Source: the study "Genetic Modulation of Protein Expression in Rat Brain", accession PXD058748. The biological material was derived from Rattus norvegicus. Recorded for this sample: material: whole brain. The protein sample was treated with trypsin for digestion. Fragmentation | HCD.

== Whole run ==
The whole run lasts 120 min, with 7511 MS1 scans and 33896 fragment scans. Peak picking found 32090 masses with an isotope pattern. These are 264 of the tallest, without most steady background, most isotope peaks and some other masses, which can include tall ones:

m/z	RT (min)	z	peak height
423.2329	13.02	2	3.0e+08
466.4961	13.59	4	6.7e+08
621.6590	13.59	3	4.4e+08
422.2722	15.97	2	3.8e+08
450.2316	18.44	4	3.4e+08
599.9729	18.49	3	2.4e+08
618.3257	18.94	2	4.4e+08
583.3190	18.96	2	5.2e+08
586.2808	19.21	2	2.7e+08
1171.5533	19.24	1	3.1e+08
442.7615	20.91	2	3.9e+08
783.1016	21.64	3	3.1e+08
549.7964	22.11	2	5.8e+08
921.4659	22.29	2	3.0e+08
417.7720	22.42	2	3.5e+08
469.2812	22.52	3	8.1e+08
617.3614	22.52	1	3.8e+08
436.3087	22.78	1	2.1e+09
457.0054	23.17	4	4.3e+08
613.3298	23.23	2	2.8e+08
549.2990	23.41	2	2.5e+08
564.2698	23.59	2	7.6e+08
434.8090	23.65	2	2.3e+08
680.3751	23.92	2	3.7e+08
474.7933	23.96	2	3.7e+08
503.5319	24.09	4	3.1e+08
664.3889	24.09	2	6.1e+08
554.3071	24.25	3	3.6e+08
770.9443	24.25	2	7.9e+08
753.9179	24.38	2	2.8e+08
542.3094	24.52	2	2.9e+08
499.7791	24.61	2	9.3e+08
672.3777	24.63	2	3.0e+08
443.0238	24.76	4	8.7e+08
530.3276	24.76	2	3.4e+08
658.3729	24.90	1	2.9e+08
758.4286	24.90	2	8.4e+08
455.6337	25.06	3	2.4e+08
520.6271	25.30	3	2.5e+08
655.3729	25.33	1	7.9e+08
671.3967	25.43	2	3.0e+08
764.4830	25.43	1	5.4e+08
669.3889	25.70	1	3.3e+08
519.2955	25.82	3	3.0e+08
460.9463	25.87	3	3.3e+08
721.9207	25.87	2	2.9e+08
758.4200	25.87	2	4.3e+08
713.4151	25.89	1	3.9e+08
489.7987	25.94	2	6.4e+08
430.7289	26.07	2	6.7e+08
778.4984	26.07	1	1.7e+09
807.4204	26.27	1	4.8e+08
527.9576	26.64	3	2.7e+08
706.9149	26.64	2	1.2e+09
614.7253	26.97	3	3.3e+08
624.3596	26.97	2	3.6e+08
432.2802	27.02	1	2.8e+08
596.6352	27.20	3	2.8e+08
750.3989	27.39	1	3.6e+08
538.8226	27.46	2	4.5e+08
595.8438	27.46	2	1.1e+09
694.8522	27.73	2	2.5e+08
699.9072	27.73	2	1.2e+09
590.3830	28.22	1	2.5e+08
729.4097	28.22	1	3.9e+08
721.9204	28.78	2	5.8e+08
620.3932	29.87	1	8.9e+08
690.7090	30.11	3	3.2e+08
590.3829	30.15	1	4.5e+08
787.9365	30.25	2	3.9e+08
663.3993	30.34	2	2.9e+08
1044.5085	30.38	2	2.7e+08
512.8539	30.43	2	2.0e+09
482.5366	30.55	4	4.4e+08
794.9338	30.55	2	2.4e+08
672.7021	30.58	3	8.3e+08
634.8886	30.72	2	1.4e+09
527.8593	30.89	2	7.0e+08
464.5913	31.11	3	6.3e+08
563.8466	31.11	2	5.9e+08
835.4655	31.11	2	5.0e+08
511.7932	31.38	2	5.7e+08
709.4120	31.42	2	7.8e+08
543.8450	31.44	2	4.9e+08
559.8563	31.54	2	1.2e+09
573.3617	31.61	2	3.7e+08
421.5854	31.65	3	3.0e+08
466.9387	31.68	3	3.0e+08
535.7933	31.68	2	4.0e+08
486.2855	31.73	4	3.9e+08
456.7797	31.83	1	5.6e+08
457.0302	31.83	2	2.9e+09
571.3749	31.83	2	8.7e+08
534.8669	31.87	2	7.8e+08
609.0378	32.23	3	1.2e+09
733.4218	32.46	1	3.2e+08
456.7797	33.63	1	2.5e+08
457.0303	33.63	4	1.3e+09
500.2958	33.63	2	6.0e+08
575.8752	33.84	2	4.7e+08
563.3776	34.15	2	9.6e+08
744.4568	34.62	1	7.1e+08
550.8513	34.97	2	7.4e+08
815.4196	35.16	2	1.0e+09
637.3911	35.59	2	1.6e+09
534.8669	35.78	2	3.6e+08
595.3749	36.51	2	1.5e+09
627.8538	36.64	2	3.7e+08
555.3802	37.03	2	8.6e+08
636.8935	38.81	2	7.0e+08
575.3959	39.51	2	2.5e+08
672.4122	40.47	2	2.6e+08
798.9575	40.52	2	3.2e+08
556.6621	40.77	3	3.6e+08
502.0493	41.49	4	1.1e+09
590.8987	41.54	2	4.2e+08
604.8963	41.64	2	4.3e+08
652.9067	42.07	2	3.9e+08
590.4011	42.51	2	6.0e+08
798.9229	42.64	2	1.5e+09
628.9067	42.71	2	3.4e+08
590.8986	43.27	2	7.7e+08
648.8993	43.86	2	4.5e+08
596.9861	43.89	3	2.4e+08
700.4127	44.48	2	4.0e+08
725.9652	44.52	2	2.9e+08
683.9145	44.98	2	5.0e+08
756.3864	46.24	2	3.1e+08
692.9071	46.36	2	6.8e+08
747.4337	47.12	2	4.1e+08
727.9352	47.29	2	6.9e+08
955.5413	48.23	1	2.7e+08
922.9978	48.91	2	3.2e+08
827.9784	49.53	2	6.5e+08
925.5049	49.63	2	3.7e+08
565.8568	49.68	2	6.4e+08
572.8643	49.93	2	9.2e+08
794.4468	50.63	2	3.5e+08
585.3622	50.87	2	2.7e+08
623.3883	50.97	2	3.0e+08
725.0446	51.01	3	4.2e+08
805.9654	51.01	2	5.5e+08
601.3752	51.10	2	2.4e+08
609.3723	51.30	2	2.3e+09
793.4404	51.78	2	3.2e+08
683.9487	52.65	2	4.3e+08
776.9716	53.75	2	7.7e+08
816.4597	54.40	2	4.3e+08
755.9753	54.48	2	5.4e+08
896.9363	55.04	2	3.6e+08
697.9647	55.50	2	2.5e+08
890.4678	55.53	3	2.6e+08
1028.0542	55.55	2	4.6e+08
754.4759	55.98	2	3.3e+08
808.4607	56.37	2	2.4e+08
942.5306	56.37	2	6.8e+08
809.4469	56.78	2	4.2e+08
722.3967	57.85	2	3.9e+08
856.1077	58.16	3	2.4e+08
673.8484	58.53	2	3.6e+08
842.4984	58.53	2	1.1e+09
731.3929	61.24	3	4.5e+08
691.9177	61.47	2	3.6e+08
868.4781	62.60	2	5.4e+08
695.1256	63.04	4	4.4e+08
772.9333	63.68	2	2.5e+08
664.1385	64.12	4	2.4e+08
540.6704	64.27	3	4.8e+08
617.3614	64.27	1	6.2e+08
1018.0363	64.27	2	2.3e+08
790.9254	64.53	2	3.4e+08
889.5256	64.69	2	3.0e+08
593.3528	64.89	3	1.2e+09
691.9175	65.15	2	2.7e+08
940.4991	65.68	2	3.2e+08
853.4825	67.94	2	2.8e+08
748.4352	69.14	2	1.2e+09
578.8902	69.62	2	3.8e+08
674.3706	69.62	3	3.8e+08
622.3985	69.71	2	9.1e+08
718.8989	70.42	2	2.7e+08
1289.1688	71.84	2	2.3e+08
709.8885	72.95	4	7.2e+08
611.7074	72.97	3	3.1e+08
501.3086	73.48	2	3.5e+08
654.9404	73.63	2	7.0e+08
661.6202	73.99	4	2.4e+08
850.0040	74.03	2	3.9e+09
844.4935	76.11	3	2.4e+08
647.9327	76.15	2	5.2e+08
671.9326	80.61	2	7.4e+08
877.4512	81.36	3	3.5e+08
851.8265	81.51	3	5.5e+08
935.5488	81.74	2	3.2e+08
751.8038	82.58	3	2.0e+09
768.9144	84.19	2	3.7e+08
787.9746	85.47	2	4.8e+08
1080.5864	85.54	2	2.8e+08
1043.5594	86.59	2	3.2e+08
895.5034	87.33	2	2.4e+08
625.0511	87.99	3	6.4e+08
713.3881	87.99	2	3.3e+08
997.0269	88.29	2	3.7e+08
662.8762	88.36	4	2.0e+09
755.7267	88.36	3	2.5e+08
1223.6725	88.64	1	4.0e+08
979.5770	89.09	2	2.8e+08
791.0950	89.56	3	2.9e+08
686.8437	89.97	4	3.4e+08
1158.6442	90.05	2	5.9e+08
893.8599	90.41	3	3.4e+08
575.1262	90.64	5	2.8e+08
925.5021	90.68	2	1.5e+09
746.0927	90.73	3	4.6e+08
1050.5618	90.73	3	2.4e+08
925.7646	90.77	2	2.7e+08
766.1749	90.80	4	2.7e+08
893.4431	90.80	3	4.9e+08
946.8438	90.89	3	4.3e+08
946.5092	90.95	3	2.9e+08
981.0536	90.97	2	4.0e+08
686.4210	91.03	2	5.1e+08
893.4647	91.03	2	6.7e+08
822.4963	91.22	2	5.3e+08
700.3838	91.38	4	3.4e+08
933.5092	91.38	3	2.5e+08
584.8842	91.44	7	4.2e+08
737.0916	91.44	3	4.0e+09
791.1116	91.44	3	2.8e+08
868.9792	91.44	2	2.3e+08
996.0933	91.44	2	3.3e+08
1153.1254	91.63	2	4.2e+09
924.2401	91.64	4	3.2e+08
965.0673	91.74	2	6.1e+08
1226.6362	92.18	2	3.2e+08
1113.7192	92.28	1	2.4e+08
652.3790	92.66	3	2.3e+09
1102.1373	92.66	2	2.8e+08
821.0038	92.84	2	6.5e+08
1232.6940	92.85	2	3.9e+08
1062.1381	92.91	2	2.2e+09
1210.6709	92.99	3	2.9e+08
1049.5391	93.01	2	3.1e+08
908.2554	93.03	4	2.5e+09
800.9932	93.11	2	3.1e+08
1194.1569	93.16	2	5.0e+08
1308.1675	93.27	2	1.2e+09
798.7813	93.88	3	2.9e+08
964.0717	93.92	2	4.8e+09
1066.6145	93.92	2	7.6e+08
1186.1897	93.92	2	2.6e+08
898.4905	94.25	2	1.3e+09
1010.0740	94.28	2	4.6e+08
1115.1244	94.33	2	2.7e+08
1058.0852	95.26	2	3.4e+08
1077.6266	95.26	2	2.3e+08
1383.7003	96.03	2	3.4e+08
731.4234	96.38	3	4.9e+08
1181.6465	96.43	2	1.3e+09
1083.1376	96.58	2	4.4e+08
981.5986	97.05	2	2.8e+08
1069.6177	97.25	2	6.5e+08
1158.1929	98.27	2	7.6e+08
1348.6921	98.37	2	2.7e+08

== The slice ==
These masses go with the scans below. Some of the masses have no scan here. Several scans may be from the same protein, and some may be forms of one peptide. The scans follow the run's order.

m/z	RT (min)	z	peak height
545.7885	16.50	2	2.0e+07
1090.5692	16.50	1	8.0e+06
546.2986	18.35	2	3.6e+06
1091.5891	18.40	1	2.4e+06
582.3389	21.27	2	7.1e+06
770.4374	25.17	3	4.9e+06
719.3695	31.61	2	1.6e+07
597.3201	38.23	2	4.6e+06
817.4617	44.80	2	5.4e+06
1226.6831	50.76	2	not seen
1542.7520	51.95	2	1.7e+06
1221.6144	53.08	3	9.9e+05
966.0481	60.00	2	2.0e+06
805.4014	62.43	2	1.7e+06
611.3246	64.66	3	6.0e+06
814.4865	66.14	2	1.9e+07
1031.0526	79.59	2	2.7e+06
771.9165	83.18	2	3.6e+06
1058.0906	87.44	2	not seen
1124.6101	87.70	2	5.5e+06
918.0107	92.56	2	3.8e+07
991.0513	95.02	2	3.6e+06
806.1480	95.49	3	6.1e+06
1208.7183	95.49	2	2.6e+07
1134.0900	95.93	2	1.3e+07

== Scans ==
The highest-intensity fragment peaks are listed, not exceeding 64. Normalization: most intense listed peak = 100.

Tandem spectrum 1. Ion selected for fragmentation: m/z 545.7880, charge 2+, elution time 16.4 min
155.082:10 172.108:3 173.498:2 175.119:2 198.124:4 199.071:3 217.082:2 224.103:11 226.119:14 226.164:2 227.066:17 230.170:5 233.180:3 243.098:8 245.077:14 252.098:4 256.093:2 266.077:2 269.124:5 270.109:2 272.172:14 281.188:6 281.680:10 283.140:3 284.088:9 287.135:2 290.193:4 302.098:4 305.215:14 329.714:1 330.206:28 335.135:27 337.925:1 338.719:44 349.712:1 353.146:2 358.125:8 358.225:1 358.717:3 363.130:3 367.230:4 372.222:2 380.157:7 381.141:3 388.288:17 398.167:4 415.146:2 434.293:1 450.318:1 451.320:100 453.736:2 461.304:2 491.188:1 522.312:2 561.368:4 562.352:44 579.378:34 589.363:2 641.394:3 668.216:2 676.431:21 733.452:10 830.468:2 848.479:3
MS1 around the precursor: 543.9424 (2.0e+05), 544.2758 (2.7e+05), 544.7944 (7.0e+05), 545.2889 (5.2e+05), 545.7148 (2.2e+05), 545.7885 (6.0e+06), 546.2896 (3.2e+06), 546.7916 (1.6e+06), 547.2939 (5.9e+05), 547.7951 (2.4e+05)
Fragment annotation: 451.32: y1 +K[+304.2071], 579.38: y2 +Q, 676.43: y3 +P, 733.45: y4 +G, 367.23: y4++, 848.48: y5 +D, 243.10: b2 +[+42.0106]-AE, 358.13: b3 +D, 415.15: b4 +G, 434.29: y1-NH3, 561.37: y2-H2O, 562.35: y2-NH3, 358.72: y4-NH3++, 830.47: y5-H2O, 155.08: int GP, 198.12: int PQ-CO, 217.08: int ED-CO, 226.12: int PQ, 227.07: int ED-H2O, 245.08: int ED, 270.11: int DGP, 283.14: int GPQ, 284.09: int EDG-H2O, 302.10: int EDG, 398.17: int DGPQ, 305.22: cleaved tag
Proposed peptides: {"[+42.0106]-AEDGPQK[+304.2071]": "99%"}
Source protein: Olfactory marker protein (Omp, P08523)

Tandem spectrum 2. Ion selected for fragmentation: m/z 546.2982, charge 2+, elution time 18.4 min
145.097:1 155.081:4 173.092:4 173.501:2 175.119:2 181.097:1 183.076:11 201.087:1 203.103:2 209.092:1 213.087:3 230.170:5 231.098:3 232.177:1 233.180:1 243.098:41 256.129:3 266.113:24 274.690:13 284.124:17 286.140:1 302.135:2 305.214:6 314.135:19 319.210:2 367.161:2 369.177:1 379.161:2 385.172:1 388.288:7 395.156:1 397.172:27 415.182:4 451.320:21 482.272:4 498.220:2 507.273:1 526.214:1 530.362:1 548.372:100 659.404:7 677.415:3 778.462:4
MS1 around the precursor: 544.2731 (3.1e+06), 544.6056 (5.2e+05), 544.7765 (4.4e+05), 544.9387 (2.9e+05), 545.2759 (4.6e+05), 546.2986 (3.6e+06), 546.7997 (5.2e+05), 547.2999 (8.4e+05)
Fragment annotation: 451.32: y1 +K[+304.2071], 548.37: y2 +P, 677.42: y3 +E, 778.46: y4 +T, 243.10: b2 +[+42.0106]-AE, 314.14: b3 +A, 415.18: b4 +T, 530.36: y2-H2O, 659.40: y3-H2O, 397.17: b4-H2O, 526.21: b5-H2O, 286.14: a3, 145.10: int AT-CO, 155.08: int AT-H2O, 173.09: int AT, 183.08: int EA-H2O, 201.09: int EA, 203.10: int TE-CO, 213.09: int TE-H2O, 231.10: int TE, 284.12: int EAT-H2O, 302.14: int EAT, 305.21: cleaved tag
Proposed peptides: {"[+42.0106]-AEATEPK[+304.2071]": "99%"}
Source protein: Chloride intracellular channel protein 6 (Clic6, Q811Q2)

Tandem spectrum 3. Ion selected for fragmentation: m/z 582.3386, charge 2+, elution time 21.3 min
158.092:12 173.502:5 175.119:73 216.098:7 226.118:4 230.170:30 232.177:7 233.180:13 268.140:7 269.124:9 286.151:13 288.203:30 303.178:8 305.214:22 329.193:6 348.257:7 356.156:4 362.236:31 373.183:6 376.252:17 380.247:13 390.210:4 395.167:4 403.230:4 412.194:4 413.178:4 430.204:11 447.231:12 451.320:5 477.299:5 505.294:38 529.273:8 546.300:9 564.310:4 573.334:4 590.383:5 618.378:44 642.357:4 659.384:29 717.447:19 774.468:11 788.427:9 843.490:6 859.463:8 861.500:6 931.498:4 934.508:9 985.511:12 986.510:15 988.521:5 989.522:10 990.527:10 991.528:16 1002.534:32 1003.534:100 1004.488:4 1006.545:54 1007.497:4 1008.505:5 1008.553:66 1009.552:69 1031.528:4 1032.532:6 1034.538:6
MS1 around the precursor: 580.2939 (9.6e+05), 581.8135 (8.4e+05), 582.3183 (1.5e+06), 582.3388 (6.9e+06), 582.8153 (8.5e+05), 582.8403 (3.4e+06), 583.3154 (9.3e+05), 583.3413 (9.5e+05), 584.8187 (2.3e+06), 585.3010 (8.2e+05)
Fragment annotation: 175.12: y1 +R, 303.18: y2 +Q, 390.21: y3 +S, 447.23: y4 +G, 546.30: y5 +V, 659.38: y6 +I, 788.43: y7 +E, 376.25: b1 +[+304.2071]-A, 505.29: b2 +E, 618.38: b3 +I, 717.45: b4 +V, 774.47: b5 +G, 861.50: b6 +S, 158.09: y1-NH3, 286.15: y2-NH3, 373.18: y3-NH3, 430.20: y4-NH3, 529.27: y5-NH3, 642.36: y6-NH3, 843.49: b6-H2O, 348.26: a1, 477.30: a2, 590.38: a3, 573.33: precursor-H2O++, 305.21: cleaved tag
Proposed peptides: {"[+304.2071]-AEIVGSQR": "99%"}
Source protein: Threonine synthase-like 1 (Thnsl1, E9PTK4)

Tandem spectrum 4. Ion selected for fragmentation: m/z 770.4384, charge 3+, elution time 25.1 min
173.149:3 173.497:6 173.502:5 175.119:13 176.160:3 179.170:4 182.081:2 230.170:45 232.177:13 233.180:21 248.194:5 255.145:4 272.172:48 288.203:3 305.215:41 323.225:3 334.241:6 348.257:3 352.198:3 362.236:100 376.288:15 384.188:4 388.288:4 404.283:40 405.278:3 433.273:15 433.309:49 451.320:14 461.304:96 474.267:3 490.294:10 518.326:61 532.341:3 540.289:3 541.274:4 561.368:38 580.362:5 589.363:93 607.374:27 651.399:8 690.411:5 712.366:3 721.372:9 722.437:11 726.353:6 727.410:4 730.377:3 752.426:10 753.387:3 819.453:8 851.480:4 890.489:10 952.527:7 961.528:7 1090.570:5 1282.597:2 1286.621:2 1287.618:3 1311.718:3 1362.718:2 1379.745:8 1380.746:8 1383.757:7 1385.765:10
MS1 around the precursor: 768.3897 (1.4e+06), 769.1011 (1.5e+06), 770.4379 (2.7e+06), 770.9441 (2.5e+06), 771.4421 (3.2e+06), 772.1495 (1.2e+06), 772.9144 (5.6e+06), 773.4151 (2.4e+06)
Fragment annotation: 175.12: y1 +R, 288.20: y2 +L, 952.53: y13++, 690.41: b3 +[+304.2071]-TQR, 819.45: b4 +E, 890.49: b5 +A, 961.53: b6 +A, 1090.57: b7 +E
Proposed peptides: {"[+304.2071]-TQREAAEK[+304.2071]EQELLR": "80%"}
Source protein: Guanylate binding protein family member 6 (Abcg3, A0A8I6A0D0), if the peptide is right

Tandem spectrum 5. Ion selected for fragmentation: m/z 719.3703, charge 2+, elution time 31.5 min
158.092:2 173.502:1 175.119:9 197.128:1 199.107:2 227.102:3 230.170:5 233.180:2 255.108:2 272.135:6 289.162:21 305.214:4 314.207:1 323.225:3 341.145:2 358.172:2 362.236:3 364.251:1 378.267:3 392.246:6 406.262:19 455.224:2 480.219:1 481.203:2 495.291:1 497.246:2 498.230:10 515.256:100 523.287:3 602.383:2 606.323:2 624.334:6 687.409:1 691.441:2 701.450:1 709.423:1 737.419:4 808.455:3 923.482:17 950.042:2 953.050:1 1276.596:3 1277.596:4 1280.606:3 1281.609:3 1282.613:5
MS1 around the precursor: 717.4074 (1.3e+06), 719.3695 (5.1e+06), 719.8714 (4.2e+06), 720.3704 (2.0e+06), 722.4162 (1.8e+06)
Fragment annotation: 175.12: y1 +R, 289.16: y2 +N, 515.26: y4 +PE, 392.25: b1 +[+304.2071]-S, 523.29: b2 +M, 624.33: b3 +T, 737.42: b4 +L, 808.46: b5 +A, 923.48: b6 +D, 158.09: y1-NH3, 272.14: y2-NH3, 497.25: y4-H2O, 498.23: y4-NH3, 606.32: b3-H2O, 364.25: a1, 495.29: a2, 709.42: a4, 199.11: int PE-CO, 227.10: int PE, 341.15: int PEN, 305.21: cleaved tag
Proposed peptides: {"[+304.2071]-SMTLADPENR": "99%"}
Source protein: Beta-1-syntrophin (Sntb1, A6HRH8)

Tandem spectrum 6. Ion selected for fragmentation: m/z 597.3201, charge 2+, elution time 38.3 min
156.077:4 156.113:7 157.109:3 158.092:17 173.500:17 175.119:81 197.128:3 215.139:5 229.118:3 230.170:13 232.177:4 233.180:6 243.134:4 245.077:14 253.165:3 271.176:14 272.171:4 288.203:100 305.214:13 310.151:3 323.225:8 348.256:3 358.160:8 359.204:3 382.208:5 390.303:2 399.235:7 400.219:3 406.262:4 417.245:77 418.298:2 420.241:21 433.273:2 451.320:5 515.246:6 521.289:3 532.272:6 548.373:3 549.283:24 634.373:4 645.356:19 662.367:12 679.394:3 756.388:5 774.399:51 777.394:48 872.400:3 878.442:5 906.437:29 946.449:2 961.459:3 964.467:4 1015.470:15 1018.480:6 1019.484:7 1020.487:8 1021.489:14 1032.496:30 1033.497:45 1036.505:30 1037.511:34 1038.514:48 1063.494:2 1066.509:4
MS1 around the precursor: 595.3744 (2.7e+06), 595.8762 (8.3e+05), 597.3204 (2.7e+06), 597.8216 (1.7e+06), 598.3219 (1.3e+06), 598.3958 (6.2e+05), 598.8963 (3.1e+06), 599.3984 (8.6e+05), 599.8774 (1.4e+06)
Fragment annotation: 175.12: y1 +R, 288.20: y2 +L, 417.25: y3 +E, 532.27: y4 +D, 645.36: y5 +L, 774.40: y6 +E, 420.24: b1 +[+304.2071]-D, 549.28: b2 +E, 662.37: b3 +L, 777.39: b4 +D, 906.44: b5 +E, 157.11: y1-H2O, 158.09: y1-NH3, 271.18: y2-NH3, 399.24: y3-H2O, 400.22: y3-NH3, 515.25: y4-NH3, 756.39: y6-H2O, 521.29: a2, 634.37: a3, 878.44: a5, 215.14: int EL-CO, 229.12: int LD, 243.13: int EL, 245.08: int DE, 358.16: int ELD, 305.21: cleaved tag
Proposed peptides: {"[+304.2071]-DELDELR": "80%", "[+304.2071]-DEIDELR": "10%", "[+304.2071]-DELDEIR": "10%"}
Source protein: Microtubule crosslinking factor 1 (Mtcl1, A0A8I6AVZ7)

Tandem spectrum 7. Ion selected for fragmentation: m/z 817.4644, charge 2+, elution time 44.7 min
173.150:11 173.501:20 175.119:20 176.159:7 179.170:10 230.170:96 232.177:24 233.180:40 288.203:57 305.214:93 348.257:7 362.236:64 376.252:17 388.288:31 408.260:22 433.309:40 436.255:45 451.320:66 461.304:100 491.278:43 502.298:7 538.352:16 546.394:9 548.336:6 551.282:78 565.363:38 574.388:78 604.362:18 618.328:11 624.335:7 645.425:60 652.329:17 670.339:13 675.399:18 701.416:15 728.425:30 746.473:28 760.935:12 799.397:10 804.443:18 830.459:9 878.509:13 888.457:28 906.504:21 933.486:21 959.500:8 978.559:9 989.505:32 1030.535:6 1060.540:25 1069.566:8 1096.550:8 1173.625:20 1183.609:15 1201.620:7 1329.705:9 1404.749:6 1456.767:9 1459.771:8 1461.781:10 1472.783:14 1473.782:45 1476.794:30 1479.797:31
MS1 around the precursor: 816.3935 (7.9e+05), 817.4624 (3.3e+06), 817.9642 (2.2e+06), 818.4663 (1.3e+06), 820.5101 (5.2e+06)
Fragment annotation: 451.32: y1 +K[+304.2071], 565.36: y2 +N, 728.43: y3 +Y, 888.46: y4 +C[+57.0215], 989.51: y5 +T, 1060.54: y6 +A, 1173.63: y7 +L, 362.24: b1 +[+304.2071]-G, 461.30: b2 +V, 574.39: b3 +L, 645.43: b4 +A, 746.47: b5 +T, 906.50: b6 +C[+57.0215], 1069.57: b7 +Y, 1183.61: b8 +N, 548.34: y2-NH3, 433.31: a2, 546.39: a3, 878.51: a6, 305.21: cleaved tag
Proposed peptides: {"[+304.2071]-GVLATC[+57.0215]YNK[+304.2071]": "99%"}
Source protein: EARP and GARP complex-interacting protein 1 (Eipr1, Q5PPK9)

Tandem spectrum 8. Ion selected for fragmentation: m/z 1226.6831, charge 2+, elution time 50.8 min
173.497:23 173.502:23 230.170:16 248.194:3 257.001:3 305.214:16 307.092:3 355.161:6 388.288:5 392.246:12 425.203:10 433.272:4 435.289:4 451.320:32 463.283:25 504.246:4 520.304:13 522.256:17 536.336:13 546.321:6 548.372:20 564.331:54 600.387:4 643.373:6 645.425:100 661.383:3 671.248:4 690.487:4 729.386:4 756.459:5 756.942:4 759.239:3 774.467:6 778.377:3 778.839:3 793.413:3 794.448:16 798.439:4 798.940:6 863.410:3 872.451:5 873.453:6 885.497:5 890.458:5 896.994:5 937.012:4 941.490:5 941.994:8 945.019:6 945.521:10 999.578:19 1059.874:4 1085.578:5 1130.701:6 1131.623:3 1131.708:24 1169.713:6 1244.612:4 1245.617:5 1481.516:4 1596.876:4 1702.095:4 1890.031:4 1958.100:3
Fragment annotation: 451.32: y1 +K[+304.2071], 548.37: y2 +P, 645.43: y3 +P, 774.47: y4 +E, 999.58: y6 +PQ, 945.02: y15++, 392.25: b1 +[+304.2071]-S, 463.28: b2 +A, 564.33: b3 +T, 661.38: b4 +P, 1085.58: b8, 756.46: y4-H2O, 885.50: y5-NH3, 546.32: b3-H2O, 643.37: b4-H2O, 435.29: a2, 536.34: a3, 355.16: int PQE, 425.20: int PPTE, 522.26: int PPPTE, 305.21: cleaved tag, 945.52: y15++ M+1
Proposed peptides: {"[+304.2071]-SATPPPTEPASLPQEPPK[+304.2071]": "99%"}
Source protein: G3BP stress granule assembly factor 2 (G3bp2, A0ABK0L449)

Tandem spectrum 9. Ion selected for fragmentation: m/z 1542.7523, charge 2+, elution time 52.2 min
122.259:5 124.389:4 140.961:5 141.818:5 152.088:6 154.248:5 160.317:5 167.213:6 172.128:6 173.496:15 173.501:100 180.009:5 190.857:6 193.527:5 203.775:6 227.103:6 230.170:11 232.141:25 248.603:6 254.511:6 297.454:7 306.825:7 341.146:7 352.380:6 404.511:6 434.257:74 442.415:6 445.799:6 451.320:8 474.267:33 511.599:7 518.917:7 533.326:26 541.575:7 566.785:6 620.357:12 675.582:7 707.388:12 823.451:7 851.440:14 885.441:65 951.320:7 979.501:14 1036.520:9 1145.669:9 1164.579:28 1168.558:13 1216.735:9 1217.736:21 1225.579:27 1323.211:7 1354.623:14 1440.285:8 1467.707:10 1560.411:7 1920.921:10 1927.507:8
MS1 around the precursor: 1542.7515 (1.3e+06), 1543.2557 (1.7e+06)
Fragment annotation: 232.14: y2 +GR, 474.27: y4 +LE, 885.44: y9, 1168.56: y12 +PGE, 1225.58: y13 +G, 1354.62: y14 +E, 1467.71: y15 +I, 1920.92: y20, 434.26: b1 +[+304.2071]-E, 533.33: b2 +V, 620.36: b3 +S, 707.39: b4 +S, 851.44: b6 +GS, 979.50: b7 +Q, 1036.52: b8 +G, 1164.58: b9 +Q, 823.45: a6, 227.10: int PE, 341.15: int EGPG
Proposed peptides: {"[+304.2071]-EVSSGSQGQPEGAVIEGPGEPGAADLEGR": "99%"}
Source protein: Chloride intracellular channel protein 6 (Clic6, Q811Q2)

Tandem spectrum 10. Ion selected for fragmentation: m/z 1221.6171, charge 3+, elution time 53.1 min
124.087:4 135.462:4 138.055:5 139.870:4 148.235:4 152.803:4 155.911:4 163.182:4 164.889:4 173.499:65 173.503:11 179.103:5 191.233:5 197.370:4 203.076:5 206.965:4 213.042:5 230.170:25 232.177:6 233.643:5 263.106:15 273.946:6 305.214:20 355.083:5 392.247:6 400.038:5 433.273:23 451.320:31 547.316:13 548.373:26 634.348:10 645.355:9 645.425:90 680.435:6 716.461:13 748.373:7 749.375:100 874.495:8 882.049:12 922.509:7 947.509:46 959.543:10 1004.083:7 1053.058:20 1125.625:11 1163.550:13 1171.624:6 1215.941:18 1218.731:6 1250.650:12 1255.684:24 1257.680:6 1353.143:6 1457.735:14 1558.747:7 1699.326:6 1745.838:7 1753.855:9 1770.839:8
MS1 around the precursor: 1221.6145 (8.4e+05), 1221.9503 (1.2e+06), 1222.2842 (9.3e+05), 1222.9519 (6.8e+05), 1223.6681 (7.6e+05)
Fragment annotation: 451.32: y1 +K[+304.2071], 548.37: y2 +P, 645.43: y3 +P, 716.46: y4 +A, 959.54: y6 +NE, 1171.62: y8 +PD, 947.51: y14++, 1053.06: y16++ +PN, 1250.65: y21++, 1457.74: y25++, 433.27: b1 +[+304.2071]-Q, 547.32: b2 +N, 634.35: b3 +S, 749.38: b4 +D, 1163.55: b8, 1215.94: precursor-NH3+++, 305.21: cleaved tag
Proposed peptides: {"[+304.2071]-QNSDPTSEGPGPSPNPPSWVRPDNEAPPK[+304.2071]": "90%"}
Source protein: Misshapen-like kinase 1 (Mink1, F1LP90)

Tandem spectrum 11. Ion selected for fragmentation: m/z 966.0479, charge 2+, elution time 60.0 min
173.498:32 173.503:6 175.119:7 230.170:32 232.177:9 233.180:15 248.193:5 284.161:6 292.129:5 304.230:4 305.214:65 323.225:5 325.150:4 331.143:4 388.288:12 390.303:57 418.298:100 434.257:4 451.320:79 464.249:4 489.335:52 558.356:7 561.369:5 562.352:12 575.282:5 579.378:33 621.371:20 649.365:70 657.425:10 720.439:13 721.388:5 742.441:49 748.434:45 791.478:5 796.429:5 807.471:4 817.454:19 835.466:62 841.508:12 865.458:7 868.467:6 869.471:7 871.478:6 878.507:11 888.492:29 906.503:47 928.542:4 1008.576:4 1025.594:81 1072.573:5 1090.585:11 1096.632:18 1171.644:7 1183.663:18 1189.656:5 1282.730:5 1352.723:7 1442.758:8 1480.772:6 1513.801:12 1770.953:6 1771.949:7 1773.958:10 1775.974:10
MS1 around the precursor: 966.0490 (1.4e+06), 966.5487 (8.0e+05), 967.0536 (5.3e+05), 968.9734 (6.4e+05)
Fragment annotation: 451.32: y1 +K[+304.2071], 579.38: y2 +Q, 742.44: y3 +Y, 841.51: y4 +V, 928.54: y5 +S, 1025.59: y6 +P, 1096.63: y7 +A, 1183.66: y8 +S, 1282.73: y9 +V, 1442.76: y10 +C[+57.0215], 1513.80: y11 +A, 418.30: b1 +[+304.2071]-I, 489.34: b2 +A, 649.37: b3 +C[+57.0215], 748.43: b4 +V, 835.47: b5 +S, 906.50: b6 +A, 1090.59: b8 +PS, 1189.66: b9 +V, 1352.72: b10 +Y, 1480.77: b11 +Q, 561.37: y2-H2O, 562.35: y2-NH3, 1008.58: y6-NH3, 817.45: b5-H2O, 888.49: b6-H2O, 1072.57: b8-H2O, 1171.64: b9-H2O, 390.30: a1, 621.37: a3, 720.44: a4, 807.47: a5, 878.51: a6, 284.16: int PSV, 292.13: int YQ, 331.14: int AC[+57.0215]V, 575.28: int PSVYQ, 305.21: cleaved tag
Proposed peptides: {"[+304.2071]-IAC[+57.0215]VSAPSVYQK[+304.2071]": "99%"}
Source protein: EEF1A lysine methyltransferase 1 (RGD1306762_predicted, A6KHC3)

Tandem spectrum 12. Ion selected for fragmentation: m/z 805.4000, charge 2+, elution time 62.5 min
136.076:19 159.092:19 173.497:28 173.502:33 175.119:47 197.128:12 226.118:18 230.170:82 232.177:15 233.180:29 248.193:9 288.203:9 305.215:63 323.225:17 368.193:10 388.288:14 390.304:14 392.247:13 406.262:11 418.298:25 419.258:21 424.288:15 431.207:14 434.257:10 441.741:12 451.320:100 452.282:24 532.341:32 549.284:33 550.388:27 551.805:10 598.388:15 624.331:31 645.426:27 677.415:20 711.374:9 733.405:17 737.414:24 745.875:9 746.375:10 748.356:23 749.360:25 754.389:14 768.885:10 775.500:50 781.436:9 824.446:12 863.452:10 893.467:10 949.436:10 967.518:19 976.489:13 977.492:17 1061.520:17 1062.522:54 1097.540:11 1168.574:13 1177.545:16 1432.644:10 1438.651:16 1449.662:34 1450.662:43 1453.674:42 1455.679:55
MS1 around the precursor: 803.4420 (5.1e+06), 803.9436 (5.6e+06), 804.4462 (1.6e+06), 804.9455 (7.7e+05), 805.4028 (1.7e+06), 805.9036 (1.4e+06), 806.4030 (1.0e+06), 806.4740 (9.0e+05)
Fragment annotation: 175.12: y1 +R, 288.20: y2 +L, 748.36: y5 +NWC[+57.0215], 1061.52: y8 +LAE, 434.26: b1 +[+304.2071]-E, 549.28: b2 +D, 733.41: b4 +LA, 976.49: b6 +EN, 431.21: y3-NH3, 406.26: a1, 159.09: Imm-W, 305.22: cleaved tag
Proposed peptides: {"[+304.2071]-EDLAENWC[+57.0215]LR": "90%"}
Source protein: Chitobiosyldiphosphodolichol beta-mannosyltransferase (Alg1, D4A5S6)

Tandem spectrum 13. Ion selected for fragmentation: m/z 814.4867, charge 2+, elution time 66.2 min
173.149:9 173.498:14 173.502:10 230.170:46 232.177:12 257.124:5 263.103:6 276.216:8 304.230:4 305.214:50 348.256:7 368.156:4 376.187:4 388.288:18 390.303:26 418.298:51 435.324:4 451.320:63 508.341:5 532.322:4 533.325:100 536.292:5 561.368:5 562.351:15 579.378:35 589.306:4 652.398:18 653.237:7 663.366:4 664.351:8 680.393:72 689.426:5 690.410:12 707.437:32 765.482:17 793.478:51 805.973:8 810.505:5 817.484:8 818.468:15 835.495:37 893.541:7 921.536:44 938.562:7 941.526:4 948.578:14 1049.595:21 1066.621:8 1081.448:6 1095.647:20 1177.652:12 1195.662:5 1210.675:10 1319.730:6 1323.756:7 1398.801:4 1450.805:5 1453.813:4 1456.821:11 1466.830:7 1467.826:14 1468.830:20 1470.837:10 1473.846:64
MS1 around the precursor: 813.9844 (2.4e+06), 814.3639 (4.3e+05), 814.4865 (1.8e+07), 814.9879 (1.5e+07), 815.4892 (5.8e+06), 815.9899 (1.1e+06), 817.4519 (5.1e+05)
Fragment annotation: 451.32: y1 +K[+304.2071], 579.38: y2 +Q, 707.44: y3 +Q, 835.50: y4 +Q, 948.58: y5 +I, 1095.65: y6 +F, 1210.68: y7 +D, 418.30: b1 +[+304.2071]-L, 533.33: b2 +D, 680.39: b3 +F, 793.48: b4 +I, 921.54: b5 +Q, 1049.60: b6 +Q, 1177.65: b7 +Q, 561.37: y2-H2O, 562.35: y2-NH3, 689.43: y3-H2O, 690.41: y3-NH3, 817.48: y4-H2O, 818.47: y4-NH3, 390.30: a1, 652.40: a3, 765.48: a4, 893.54: a5, 805.97: precursor-NH3++, 257.12: int QQ, 263.10: int DF, 376.19: int DFI, 305.21: cleaved tag
Proposed peptides: {"[+304.2071]-LDFIQQQK[+304.2071]": "99%"}
Source protein: Olfactory marker protein (Omp, P08523)

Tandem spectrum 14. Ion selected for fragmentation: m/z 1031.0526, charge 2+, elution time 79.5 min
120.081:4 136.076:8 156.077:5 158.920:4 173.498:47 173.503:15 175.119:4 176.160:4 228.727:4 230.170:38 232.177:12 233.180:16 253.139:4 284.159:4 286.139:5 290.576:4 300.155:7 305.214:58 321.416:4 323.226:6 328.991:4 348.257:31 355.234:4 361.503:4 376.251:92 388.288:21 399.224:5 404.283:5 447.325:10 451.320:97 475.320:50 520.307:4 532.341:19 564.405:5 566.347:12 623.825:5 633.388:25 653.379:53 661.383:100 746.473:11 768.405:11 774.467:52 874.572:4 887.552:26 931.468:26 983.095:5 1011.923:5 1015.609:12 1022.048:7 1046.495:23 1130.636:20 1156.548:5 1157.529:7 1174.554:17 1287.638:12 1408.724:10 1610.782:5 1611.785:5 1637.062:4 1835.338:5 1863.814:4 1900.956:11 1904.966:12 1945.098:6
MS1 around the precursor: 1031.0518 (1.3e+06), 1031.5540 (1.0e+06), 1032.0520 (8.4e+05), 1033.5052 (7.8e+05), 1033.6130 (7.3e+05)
Fragment annotation: 451.32: y1 +K[+304.2071], 566.35: y2 +D, 653.38: y3 +S, 768.41: y4 +D, 931.47: y5 +Y, 1046.50: y6 +D, 1174.55: y7 +Q, 1287.64: y8 +I, 376.25: b1 +[+304.2071]-A, 475.32: b2 +V, 532.34: b3 +G, 661.38: b4 +E, 774.47: b5 +I, 887.55: b6 +I, 1015.61: b7 +Q, 1130.64: b8 +D, 1408.72: b10 +YD, 1610.78: b12 +SD, 1156.55: y7-H2O, 1157.53: y7-NH3, 348.26: a1, 447.33: a2, 633.39: a4, 746.47: a5, 1022.05: precursor-H2O++, 286.14: int VGE, 300.16: int GEI, 355.23: int IIQ, 399.22: int VGEI, 136.08: Imm-Y, 305.21: cleaved tag, 1611.79: b12 M+1
Proposed peptides: {"[+304.2071]-AVGEIIQDYDSDK[+304.2071]": "99%"}
Source protein: Copine-9 (Cpne9, Q5BJS7)

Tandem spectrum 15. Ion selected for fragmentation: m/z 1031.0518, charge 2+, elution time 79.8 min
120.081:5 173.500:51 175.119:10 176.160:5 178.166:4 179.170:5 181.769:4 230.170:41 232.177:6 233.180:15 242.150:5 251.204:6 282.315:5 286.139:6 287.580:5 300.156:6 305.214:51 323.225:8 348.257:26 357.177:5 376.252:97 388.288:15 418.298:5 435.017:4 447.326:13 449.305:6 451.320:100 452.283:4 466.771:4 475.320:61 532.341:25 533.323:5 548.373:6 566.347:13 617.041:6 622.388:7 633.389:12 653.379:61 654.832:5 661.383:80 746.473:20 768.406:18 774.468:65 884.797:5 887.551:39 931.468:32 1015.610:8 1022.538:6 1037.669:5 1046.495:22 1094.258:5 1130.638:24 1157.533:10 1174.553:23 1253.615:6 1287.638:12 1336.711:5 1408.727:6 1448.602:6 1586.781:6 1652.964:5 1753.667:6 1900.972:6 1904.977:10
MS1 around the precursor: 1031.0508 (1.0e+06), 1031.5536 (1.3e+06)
The same precursor as scan 14 and at about the same time. Recurring here: scan 14's y1, y2, y3, y4, y5, y6, y7 and y8.
Fragment annotation: 451.32: y1 +K[+304.2071], 566.35: y2 +D, 653.38: y3 +S, 768.41: y4 +D, 931.47: y5 +Y, 1046.50: y6 +D, 1174.55: y7 +Q, 1287.64: y8 +I, 1586.78: y11 +GEI, 376.25: b1 +[+304.2071]-A, 475.32: b2 +V, 532.34: b3 +G, 661.38: b4 +E, 774.47: b5 +I, 887.55: b6 +I, 1015.61: b7 +Q, 1130.64: b8 +D, 1408.73: b10 +YD, 1157.53: y7-NH3, 348.26: a1, 447.33: a2, 633.39: a4, 746.47: a5, 1022.54: precursor-NH3++, 242.15: int IQ, 286.14: int VGE, 300.16: int GEI, 357.18: int IQD, 305.21: cleaved tag
Proposed peptides: {"[+304.2071]-AVGEIIQDYDSDK[+304.2071]": "99%"}
Source protein: Copine-9 (Cpne9, Q5BJS7)

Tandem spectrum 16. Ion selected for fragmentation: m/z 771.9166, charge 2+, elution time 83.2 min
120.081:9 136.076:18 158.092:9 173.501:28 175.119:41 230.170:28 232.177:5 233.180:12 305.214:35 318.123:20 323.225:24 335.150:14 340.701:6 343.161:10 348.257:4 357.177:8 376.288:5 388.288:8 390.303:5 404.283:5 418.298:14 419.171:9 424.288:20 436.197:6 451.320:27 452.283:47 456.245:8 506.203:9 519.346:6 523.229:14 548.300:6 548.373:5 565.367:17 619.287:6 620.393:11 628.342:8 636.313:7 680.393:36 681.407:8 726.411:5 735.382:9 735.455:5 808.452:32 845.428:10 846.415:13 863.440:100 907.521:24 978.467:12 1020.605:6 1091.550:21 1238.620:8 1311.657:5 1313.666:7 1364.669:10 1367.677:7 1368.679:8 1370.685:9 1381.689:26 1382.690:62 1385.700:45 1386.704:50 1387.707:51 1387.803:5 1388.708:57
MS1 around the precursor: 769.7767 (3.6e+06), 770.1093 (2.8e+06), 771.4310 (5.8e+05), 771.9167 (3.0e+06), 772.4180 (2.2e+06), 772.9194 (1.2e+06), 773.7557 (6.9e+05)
Fragment annotation: 175.12: y1 +R, 335.15: y2 +C[+57.0215], 436.20: y3 +T, 523.23: y4 +S, 636.31: y5 +L, 735.38: y6 +V, 863.44: y7 +Q, 978.47: y8 +D, 1091.55: y9 +I, 452.28: b1 +[+304.2071]-F, 565.37: b2 +I, 680.39: b3 +D, 808.45: b4 +Q, 907.52: b5 +V, 1020.61: b6 +L, 158.09: y1-NH3, 318.12: y2-NH3, 419.17: y3-NH3, 506.20: y4-NH3, 619.29: y5-NH3, 845.43: y7-H2O, 846.42: y7-NH3, 424.29: a1, 343.16: int DQV, 357.18: int IDQ, 456.25: int IDQV, 120.08: Imm-F, 305.21: cleaved tag
Proposed peptides: {"[+304.2071]-FIDQVLSTC[+57.0215]R": "99%"}
Source protein: Protein prenyltransferase alpha subunit repeat containing 1 (Ptar1, D3ZWG9)

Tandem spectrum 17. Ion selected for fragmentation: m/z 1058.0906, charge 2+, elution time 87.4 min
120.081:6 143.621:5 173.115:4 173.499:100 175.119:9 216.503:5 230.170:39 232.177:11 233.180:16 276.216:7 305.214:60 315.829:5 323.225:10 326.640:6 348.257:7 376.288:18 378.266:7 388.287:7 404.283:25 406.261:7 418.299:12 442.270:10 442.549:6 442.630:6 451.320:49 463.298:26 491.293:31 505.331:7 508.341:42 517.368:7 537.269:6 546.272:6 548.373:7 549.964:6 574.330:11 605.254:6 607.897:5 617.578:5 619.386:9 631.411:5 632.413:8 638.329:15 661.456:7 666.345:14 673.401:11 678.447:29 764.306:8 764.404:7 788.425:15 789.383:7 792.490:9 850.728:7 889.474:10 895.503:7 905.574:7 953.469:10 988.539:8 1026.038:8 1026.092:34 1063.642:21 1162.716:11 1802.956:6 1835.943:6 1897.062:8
Fragment annotation: 451.32: y1 +K[+304.2071], 508.34: y2 +G, 678.45: y4 +GL, 792.49: y5 +N, 905.57: y6 +L, 1063.64: y8 +GT, 1162.72: y9 +V, 491.29: b1 +[+304.2071]-W, 638.33: b2 +M[+15.9949], 953.47: b5 +VDT, 574.33: b2-CH4SO, 673.40: b3-CH4SO, 788.43: b4-CH4SO, 889.47: b5-CH4SO, 988.54: b6-CH4SO, 463.30: a1, 1026.09: precursor-CH4SO++, 305.21: cleaved tag
Proposed peptides: {"[+304.2071]-WM[+15.9949]VDTVGTLNGLGK[+304.2071]": "99%"}
Source protein: Solute carrier family 7, member 14 (Slc7a14, D3ZSU3)

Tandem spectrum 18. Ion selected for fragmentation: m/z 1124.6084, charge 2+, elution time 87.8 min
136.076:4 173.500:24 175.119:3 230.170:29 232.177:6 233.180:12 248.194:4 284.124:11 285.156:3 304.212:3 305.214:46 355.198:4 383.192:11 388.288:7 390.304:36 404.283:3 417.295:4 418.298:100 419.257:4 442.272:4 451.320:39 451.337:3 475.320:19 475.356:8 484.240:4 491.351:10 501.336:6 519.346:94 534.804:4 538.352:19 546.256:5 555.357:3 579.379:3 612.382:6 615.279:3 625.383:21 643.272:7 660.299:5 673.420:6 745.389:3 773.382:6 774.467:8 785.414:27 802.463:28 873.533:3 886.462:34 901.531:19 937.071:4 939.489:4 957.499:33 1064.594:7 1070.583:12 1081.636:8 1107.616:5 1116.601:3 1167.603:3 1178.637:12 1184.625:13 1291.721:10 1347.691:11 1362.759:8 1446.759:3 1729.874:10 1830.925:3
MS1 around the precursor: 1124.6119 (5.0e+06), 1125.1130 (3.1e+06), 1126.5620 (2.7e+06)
Fragment annotation: 451.32: y1 +K[+304.2071], 538.35: y2 +S, 625.38: y3 +S, 785.41: y4 +C[+57.0215], 886.46: y5 +T, 957.50: y6 +A, 1070.58: y7 +L, 1184.63: y8 +N, 1347.69: y9 +Y, 1446.76: y10 +V, 1729.87: y13 +PGE, 1830.93: y14 +T, 418.30: b1 +[+304.2071]-L, 519.35: b2 +T, 673.42: b4 +PG, 802.46: b5 +E, 901.53: b6 +V, 1064.59: b7 +Y, 1178.64: b8 +N, 1291.72: b9 +L, 1362.76: b10 +A, 939.49: y6-H2O, 1167.60: y8-NH3, 501.34: b2-H2O, 390.30: a1, 491.35: a2, 774.47: a5, 873.53: a6, 284.12: int PGE, 383.19: int PGEV, 546.26: int PGEVY, 660.30: int PGEVYN, 136.08: Imm-Y, 305.21: cleaved tag
Proposed peptides: {"[+304.2071]-LTPGEVYNLATC[+57.0215]SSK[+304.2071]": "99%"}
Source protein: Neuronal pentraxin-1 (Nptx1, P47971)

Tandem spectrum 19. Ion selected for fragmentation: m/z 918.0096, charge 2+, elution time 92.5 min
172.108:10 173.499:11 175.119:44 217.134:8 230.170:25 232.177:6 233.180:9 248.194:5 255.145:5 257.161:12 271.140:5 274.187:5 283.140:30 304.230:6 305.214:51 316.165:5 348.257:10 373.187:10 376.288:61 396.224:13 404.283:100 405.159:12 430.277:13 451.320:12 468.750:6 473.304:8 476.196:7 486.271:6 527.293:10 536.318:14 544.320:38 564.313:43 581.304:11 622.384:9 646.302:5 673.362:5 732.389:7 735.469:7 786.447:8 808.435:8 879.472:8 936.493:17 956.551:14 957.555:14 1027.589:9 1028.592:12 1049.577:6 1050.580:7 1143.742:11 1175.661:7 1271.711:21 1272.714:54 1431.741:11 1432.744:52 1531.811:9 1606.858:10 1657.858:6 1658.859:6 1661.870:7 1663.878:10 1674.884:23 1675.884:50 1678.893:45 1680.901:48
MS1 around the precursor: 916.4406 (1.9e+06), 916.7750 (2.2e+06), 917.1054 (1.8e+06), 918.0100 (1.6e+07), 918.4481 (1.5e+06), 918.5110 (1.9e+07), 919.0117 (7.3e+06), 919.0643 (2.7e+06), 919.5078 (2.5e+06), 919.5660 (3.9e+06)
Fragment annotation: 175.12: y1 +R, 274.19: y2 +V, 430.28: y4 +GV, 544.32: y5 +N, 673.36: y6 +E, 786.45: y7 +L, 956.55: y9 +GI, 1027.59: y10 +A, 1271.71: y12 +PF, 1431.74: y13 +C[+57.0215], 404.28: b1 +[+304.2071]-V, 564.31: b2 +C[+57.0215], 808.44: b4 +PF, 879.47: b5 +A, 936.49: b6 +G, 1049.58: b7 +I, 257.16: y2-NH3, 527.29: y5-NH3, 376.29: a1, 536.32: a2, 271.14: int NGV, 316.17: int PFA, 373.19: int PFAG, 405.16: int C[+57.0215]PF, 476.20: int C[+57.0215]PFA, 486.27: int PFAGI, 305.21: cleaved tag, 957.56: y9 M+1, 1050.58: b7 M+1
Proposed peptides: {"[+304.2071]-VC[+57.0215]PFAGILENGVVR": "99%"}
Source protein: Beta-2-glycoprotein 1 (Apoh, P26644)

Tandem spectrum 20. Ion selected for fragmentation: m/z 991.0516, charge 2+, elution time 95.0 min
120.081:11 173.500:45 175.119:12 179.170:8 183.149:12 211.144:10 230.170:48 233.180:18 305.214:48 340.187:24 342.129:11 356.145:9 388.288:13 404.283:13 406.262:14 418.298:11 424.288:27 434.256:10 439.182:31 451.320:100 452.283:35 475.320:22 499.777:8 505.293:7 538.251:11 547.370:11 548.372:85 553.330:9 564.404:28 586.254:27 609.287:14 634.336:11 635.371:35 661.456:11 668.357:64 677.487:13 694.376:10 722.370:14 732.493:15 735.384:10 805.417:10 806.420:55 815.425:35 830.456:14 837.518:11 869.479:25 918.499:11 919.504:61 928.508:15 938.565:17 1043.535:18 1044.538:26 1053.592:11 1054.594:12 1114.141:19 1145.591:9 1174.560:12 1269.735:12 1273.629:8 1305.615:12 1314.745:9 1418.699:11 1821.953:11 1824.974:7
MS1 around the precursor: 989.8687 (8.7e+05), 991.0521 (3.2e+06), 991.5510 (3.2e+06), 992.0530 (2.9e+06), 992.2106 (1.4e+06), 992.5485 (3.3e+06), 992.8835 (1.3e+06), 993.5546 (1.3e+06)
Fragment annotation: 451.32: y1 +K[+304.2071], 564.40: y2 +I, 677.49: y3 +L, 837.52: y4 +C[+57.0215], 938.57: y5 +T, 1053.59: y6 +D, 452.28: b1 +[+304.2071]-F, 553.33: b2 +T, 668.36: b3 +D, 815.43: b4 +F, 928.51: b5 +I, 1043.54: b6 +D, 424.29: a1, 120.08: Imm-F, 305.21: cleaved tag, 1054.59: y6 M+1
Proposed peptides: {"[+304.2071]-FTDFIDTC[+57.0215]LIK[+304.2071]": "99%"}
Source protein: Misshapen-like kinase 1 (Mink1, F1LP90)

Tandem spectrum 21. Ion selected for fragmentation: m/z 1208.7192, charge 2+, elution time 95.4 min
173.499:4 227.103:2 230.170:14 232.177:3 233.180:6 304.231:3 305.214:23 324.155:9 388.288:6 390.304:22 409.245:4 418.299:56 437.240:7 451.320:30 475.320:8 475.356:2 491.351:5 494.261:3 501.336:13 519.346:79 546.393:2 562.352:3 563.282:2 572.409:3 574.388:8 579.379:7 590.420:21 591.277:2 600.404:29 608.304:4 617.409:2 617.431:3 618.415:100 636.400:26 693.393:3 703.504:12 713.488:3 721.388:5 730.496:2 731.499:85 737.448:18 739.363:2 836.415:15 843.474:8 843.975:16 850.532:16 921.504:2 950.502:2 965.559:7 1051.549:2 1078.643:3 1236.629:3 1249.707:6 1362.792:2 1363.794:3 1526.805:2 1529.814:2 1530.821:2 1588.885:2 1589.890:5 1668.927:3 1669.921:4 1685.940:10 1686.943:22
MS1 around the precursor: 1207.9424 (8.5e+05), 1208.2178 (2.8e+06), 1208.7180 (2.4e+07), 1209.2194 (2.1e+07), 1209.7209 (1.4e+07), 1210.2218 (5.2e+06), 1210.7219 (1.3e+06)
Fragment annotation: 451.32: y1 +K[+304.2071], 579.38: y2 +Q, 636.40: y3 +G, 737.45: y4 +T, 850.53: y5 +L, 965.56: y6 +D, 1078.64: y7 +L, 1249.71: y9 +GN, 1362.79: y10 +L, 1588.89: y12 +PE, 1685.94: y13 +P, 843.47: y13++, 418.30: b1 +[+304.2071]-L, 519.35: b2 +T, 618.42: b3 +V, 731.50: b4 +L, 562.35: y2-NH3, 1668.93: y13-NH3, 501.34: b2-H2O, 600.40: b3-H2O, 713.49: b4-H2O, 390.30: a1, 491.35: a2, 590.42: a3, 703.50: a4, 227.10: int PE, 324.16: int PPE, 437.24: int LPPE, 494.26: int PPELG, 608.30: int PPELGN, 305.21: cleaved tag, 1363.79: y10 M+1, 1669.92: y13-NH3 M+1
Proposed peptides: {"[+304.2071]-LTVLPPELGNLDLTGQK[+304.2071]": "99%"}
Source protein: Ras suppressor protein 1 (Rsu1, A0A8I5ZQM5)

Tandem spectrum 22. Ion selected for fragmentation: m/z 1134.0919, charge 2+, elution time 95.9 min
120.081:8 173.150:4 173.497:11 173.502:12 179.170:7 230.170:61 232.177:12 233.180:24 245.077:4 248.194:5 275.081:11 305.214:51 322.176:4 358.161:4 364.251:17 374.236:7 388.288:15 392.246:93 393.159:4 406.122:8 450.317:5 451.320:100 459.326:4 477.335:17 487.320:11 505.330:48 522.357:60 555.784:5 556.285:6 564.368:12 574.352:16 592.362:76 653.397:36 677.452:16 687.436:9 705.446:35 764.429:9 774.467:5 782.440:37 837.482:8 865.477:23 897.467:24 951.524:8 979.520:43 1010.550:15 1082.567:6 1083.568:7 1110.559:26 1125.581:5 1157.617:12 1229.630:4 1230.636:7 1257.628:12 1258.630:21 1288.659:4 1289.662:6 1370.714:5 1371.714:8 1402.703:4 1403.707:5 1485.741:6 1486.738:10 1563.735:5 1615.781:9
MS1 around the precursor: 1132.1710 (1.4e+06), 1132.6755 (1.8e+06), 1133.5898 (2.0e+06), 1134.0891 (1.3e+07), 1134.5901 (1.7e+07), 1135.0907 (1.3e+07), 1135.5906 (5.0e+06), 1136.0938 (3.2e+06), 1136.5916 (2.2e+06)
Fragment annotation: 451.32: y1 +K[+304.2071], 522.36: y2 +A, 653.40: y3 +M, 782.44: y4 +E, 897.47: y5 +D, 1010.55: y6 +L, 1157.62: y7 +F, 1288.66: y8 +M, 1402.70: y9 +N, 392.25: b1 +[+304.2071]-S, 505.33: b2 +L, 592.36: b3 +S, 705.45: b4 +L, 865.48: b5 +C[+57.0215], 979.52: b6 +N, 1110.56: b7 +M, 1257.63: b8 +F, 1370.71: b9 +L, 1485.74: b10 +D, 764.43: y4-H2O, 487.32: b2-H2O, 574.35: b3-H2O, 687.44: b4-H2O, 364.25: a1, 477.34: a2, 564.37: a3, 677.45: a4, 837.48: a5, 951.52: a6, 1082.57: a7, 1229.63: a8, 1125.58: precursor-NH3++, 245.08: int DE, 275.08: int C[+57.0215]N, 358.16: int LDE, 393.16: int NMF, 406.12: int C[+57.0215]NM, 120.08: Imm-F, 305.21: cleaved tag, 1083.57: a7 M+1, 1289.66: y8 M+1, 1403.71: y9 M+1, 1486.74: b10 M+1
Proposed peptides: {"[+304.2071]-SLSLC[+57.0215]NMFLDEMAK[+304.2071]": "99%"}
Source protein: Nck-associated protein 1 (Nckap1, P55161)

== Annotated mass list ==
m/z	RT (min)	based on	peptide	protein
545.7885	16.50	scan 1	[+42.0106]-AEDGPQK[+304.2071]	Omp
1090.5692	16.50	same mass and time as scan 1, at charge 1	[+42.0106]-AEDGPQK[+304.2071]	Omp
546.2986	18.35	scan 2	[+42.0106]-AEATEPK[+304.2071]	Clic6
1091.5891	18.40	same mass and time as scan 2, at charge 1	[+42.0106]-AEATEPK[+304.2071]	Clic6
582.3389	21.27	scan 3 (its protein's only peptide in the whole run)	[+304.2071]-AEIVGSQR	Thnsl1 (rests on one peptide)
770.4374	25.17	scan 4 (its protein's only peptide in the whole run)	[+304.2071]-TQREAAEK[+304.2071]EQELLR (uncertain)	Abcg3, if the peptide is right (rests on one peptide)
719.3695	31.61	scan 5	[+304.2071]-SMTLADPENR	Sntb1
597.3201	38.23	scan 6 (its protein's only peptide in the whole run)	[+304.2071]-DELDELR (I or L uncertain)	Mtcl1 (rests on one peptide)
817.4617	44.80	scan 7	[+304.2071]-GVLATC[+57.0215]YNK[+304.2071]	Eipr1
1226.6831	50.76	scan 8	[+304.2071]-SATPPPTEPASLPQEPPK[+304.2071]	G3bp2
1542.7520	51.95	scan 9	[+304.2071]-EVSSGSQGQPEGAVIEGPGEPGAADLEGR	Clic6
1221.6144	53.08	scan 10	[+304.2071]-QNSDPTSEGPGPSPNPPSWVRPDNEAPPK[+304.2071]	Mink1
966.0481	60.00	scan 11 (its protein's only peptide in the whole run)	[+304.2071]-IAC[+57.0215]VSAPSVYQK[+304.2071]	EEF1A lysine methyltransferase 1 (A6KHC3) (rests on one peptide)
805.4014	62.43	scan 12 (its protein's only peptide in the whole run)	[+304.2071]-EDLAENWC[+57.0215]LR	Alg1 (rests on one peptide)
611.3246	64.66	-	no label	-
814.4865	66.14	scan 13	[+304.2071]-LDFIQQQK[+304.2071]	Omp
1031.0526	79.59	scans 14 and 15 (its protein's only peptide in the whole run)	[+304.2071]-AVGEIIQDYDSDK[+304.2071]	Cpne9 (rests on one peptide)
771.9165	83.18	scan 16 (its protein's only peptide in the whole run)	[+304.2071]-FIDQVLSTC[+57.0215]R	Ptar1 (rests on one peptide)
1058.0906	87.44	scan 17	[+304.2071]-WM[+15.9949]VDTVGTLNGLGK[+304.2071]	Slc7a14
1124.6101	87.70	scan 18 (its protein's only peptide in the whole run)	[+304.2071]-LTPGEVYNLATC[+57.0215]SSK[+304.2071]	Nptx1 (rests on one peptide)
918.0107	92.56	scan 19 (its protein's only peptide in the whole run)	[+304.2071]-VC[+57.0215]PFAGILENGVVR	Apoh (rests on one peptide)
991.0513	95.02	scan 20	[+304.2071]-FTDFIDTC[+57.0215]LIK[+304.2071]	Mink1
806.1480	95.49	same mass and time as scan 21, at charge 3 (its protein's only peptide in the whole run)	[+304.2071]-LTVLPPELGNLDLTGQK[+304.2071]	Rsu1 (rests on one peptide)
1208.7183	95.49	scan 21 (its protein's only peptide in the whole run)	[+304.2071]-LTVLPPELGNLDLTGQK[+304.2071]	Rsu1 (rests on one peptide)
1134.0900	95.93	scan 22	[+304.2071]-SLSLC[+57.0215]NMFLDEMAK[+304.2071]	Nckap1

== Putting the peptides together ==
- Scans 1 and 13: 2 peptides of Olfactory marker protein (Omp, P08523). These scans cover residues 2-8 and 55-62 of its 163 residues.
- Scans 2 and 9: 2 peptides of Chloride intracellular channel protein 6 (Clic6, Q811Q2). These scans cover residues 2-37 of its 612 residues.
- Scans 10 and 20: 2 peptides of Misshapen-like kinase 1 (Mink1, F1LP90). These scans cover residues 262-272 and 641-669 of its 1336 residues.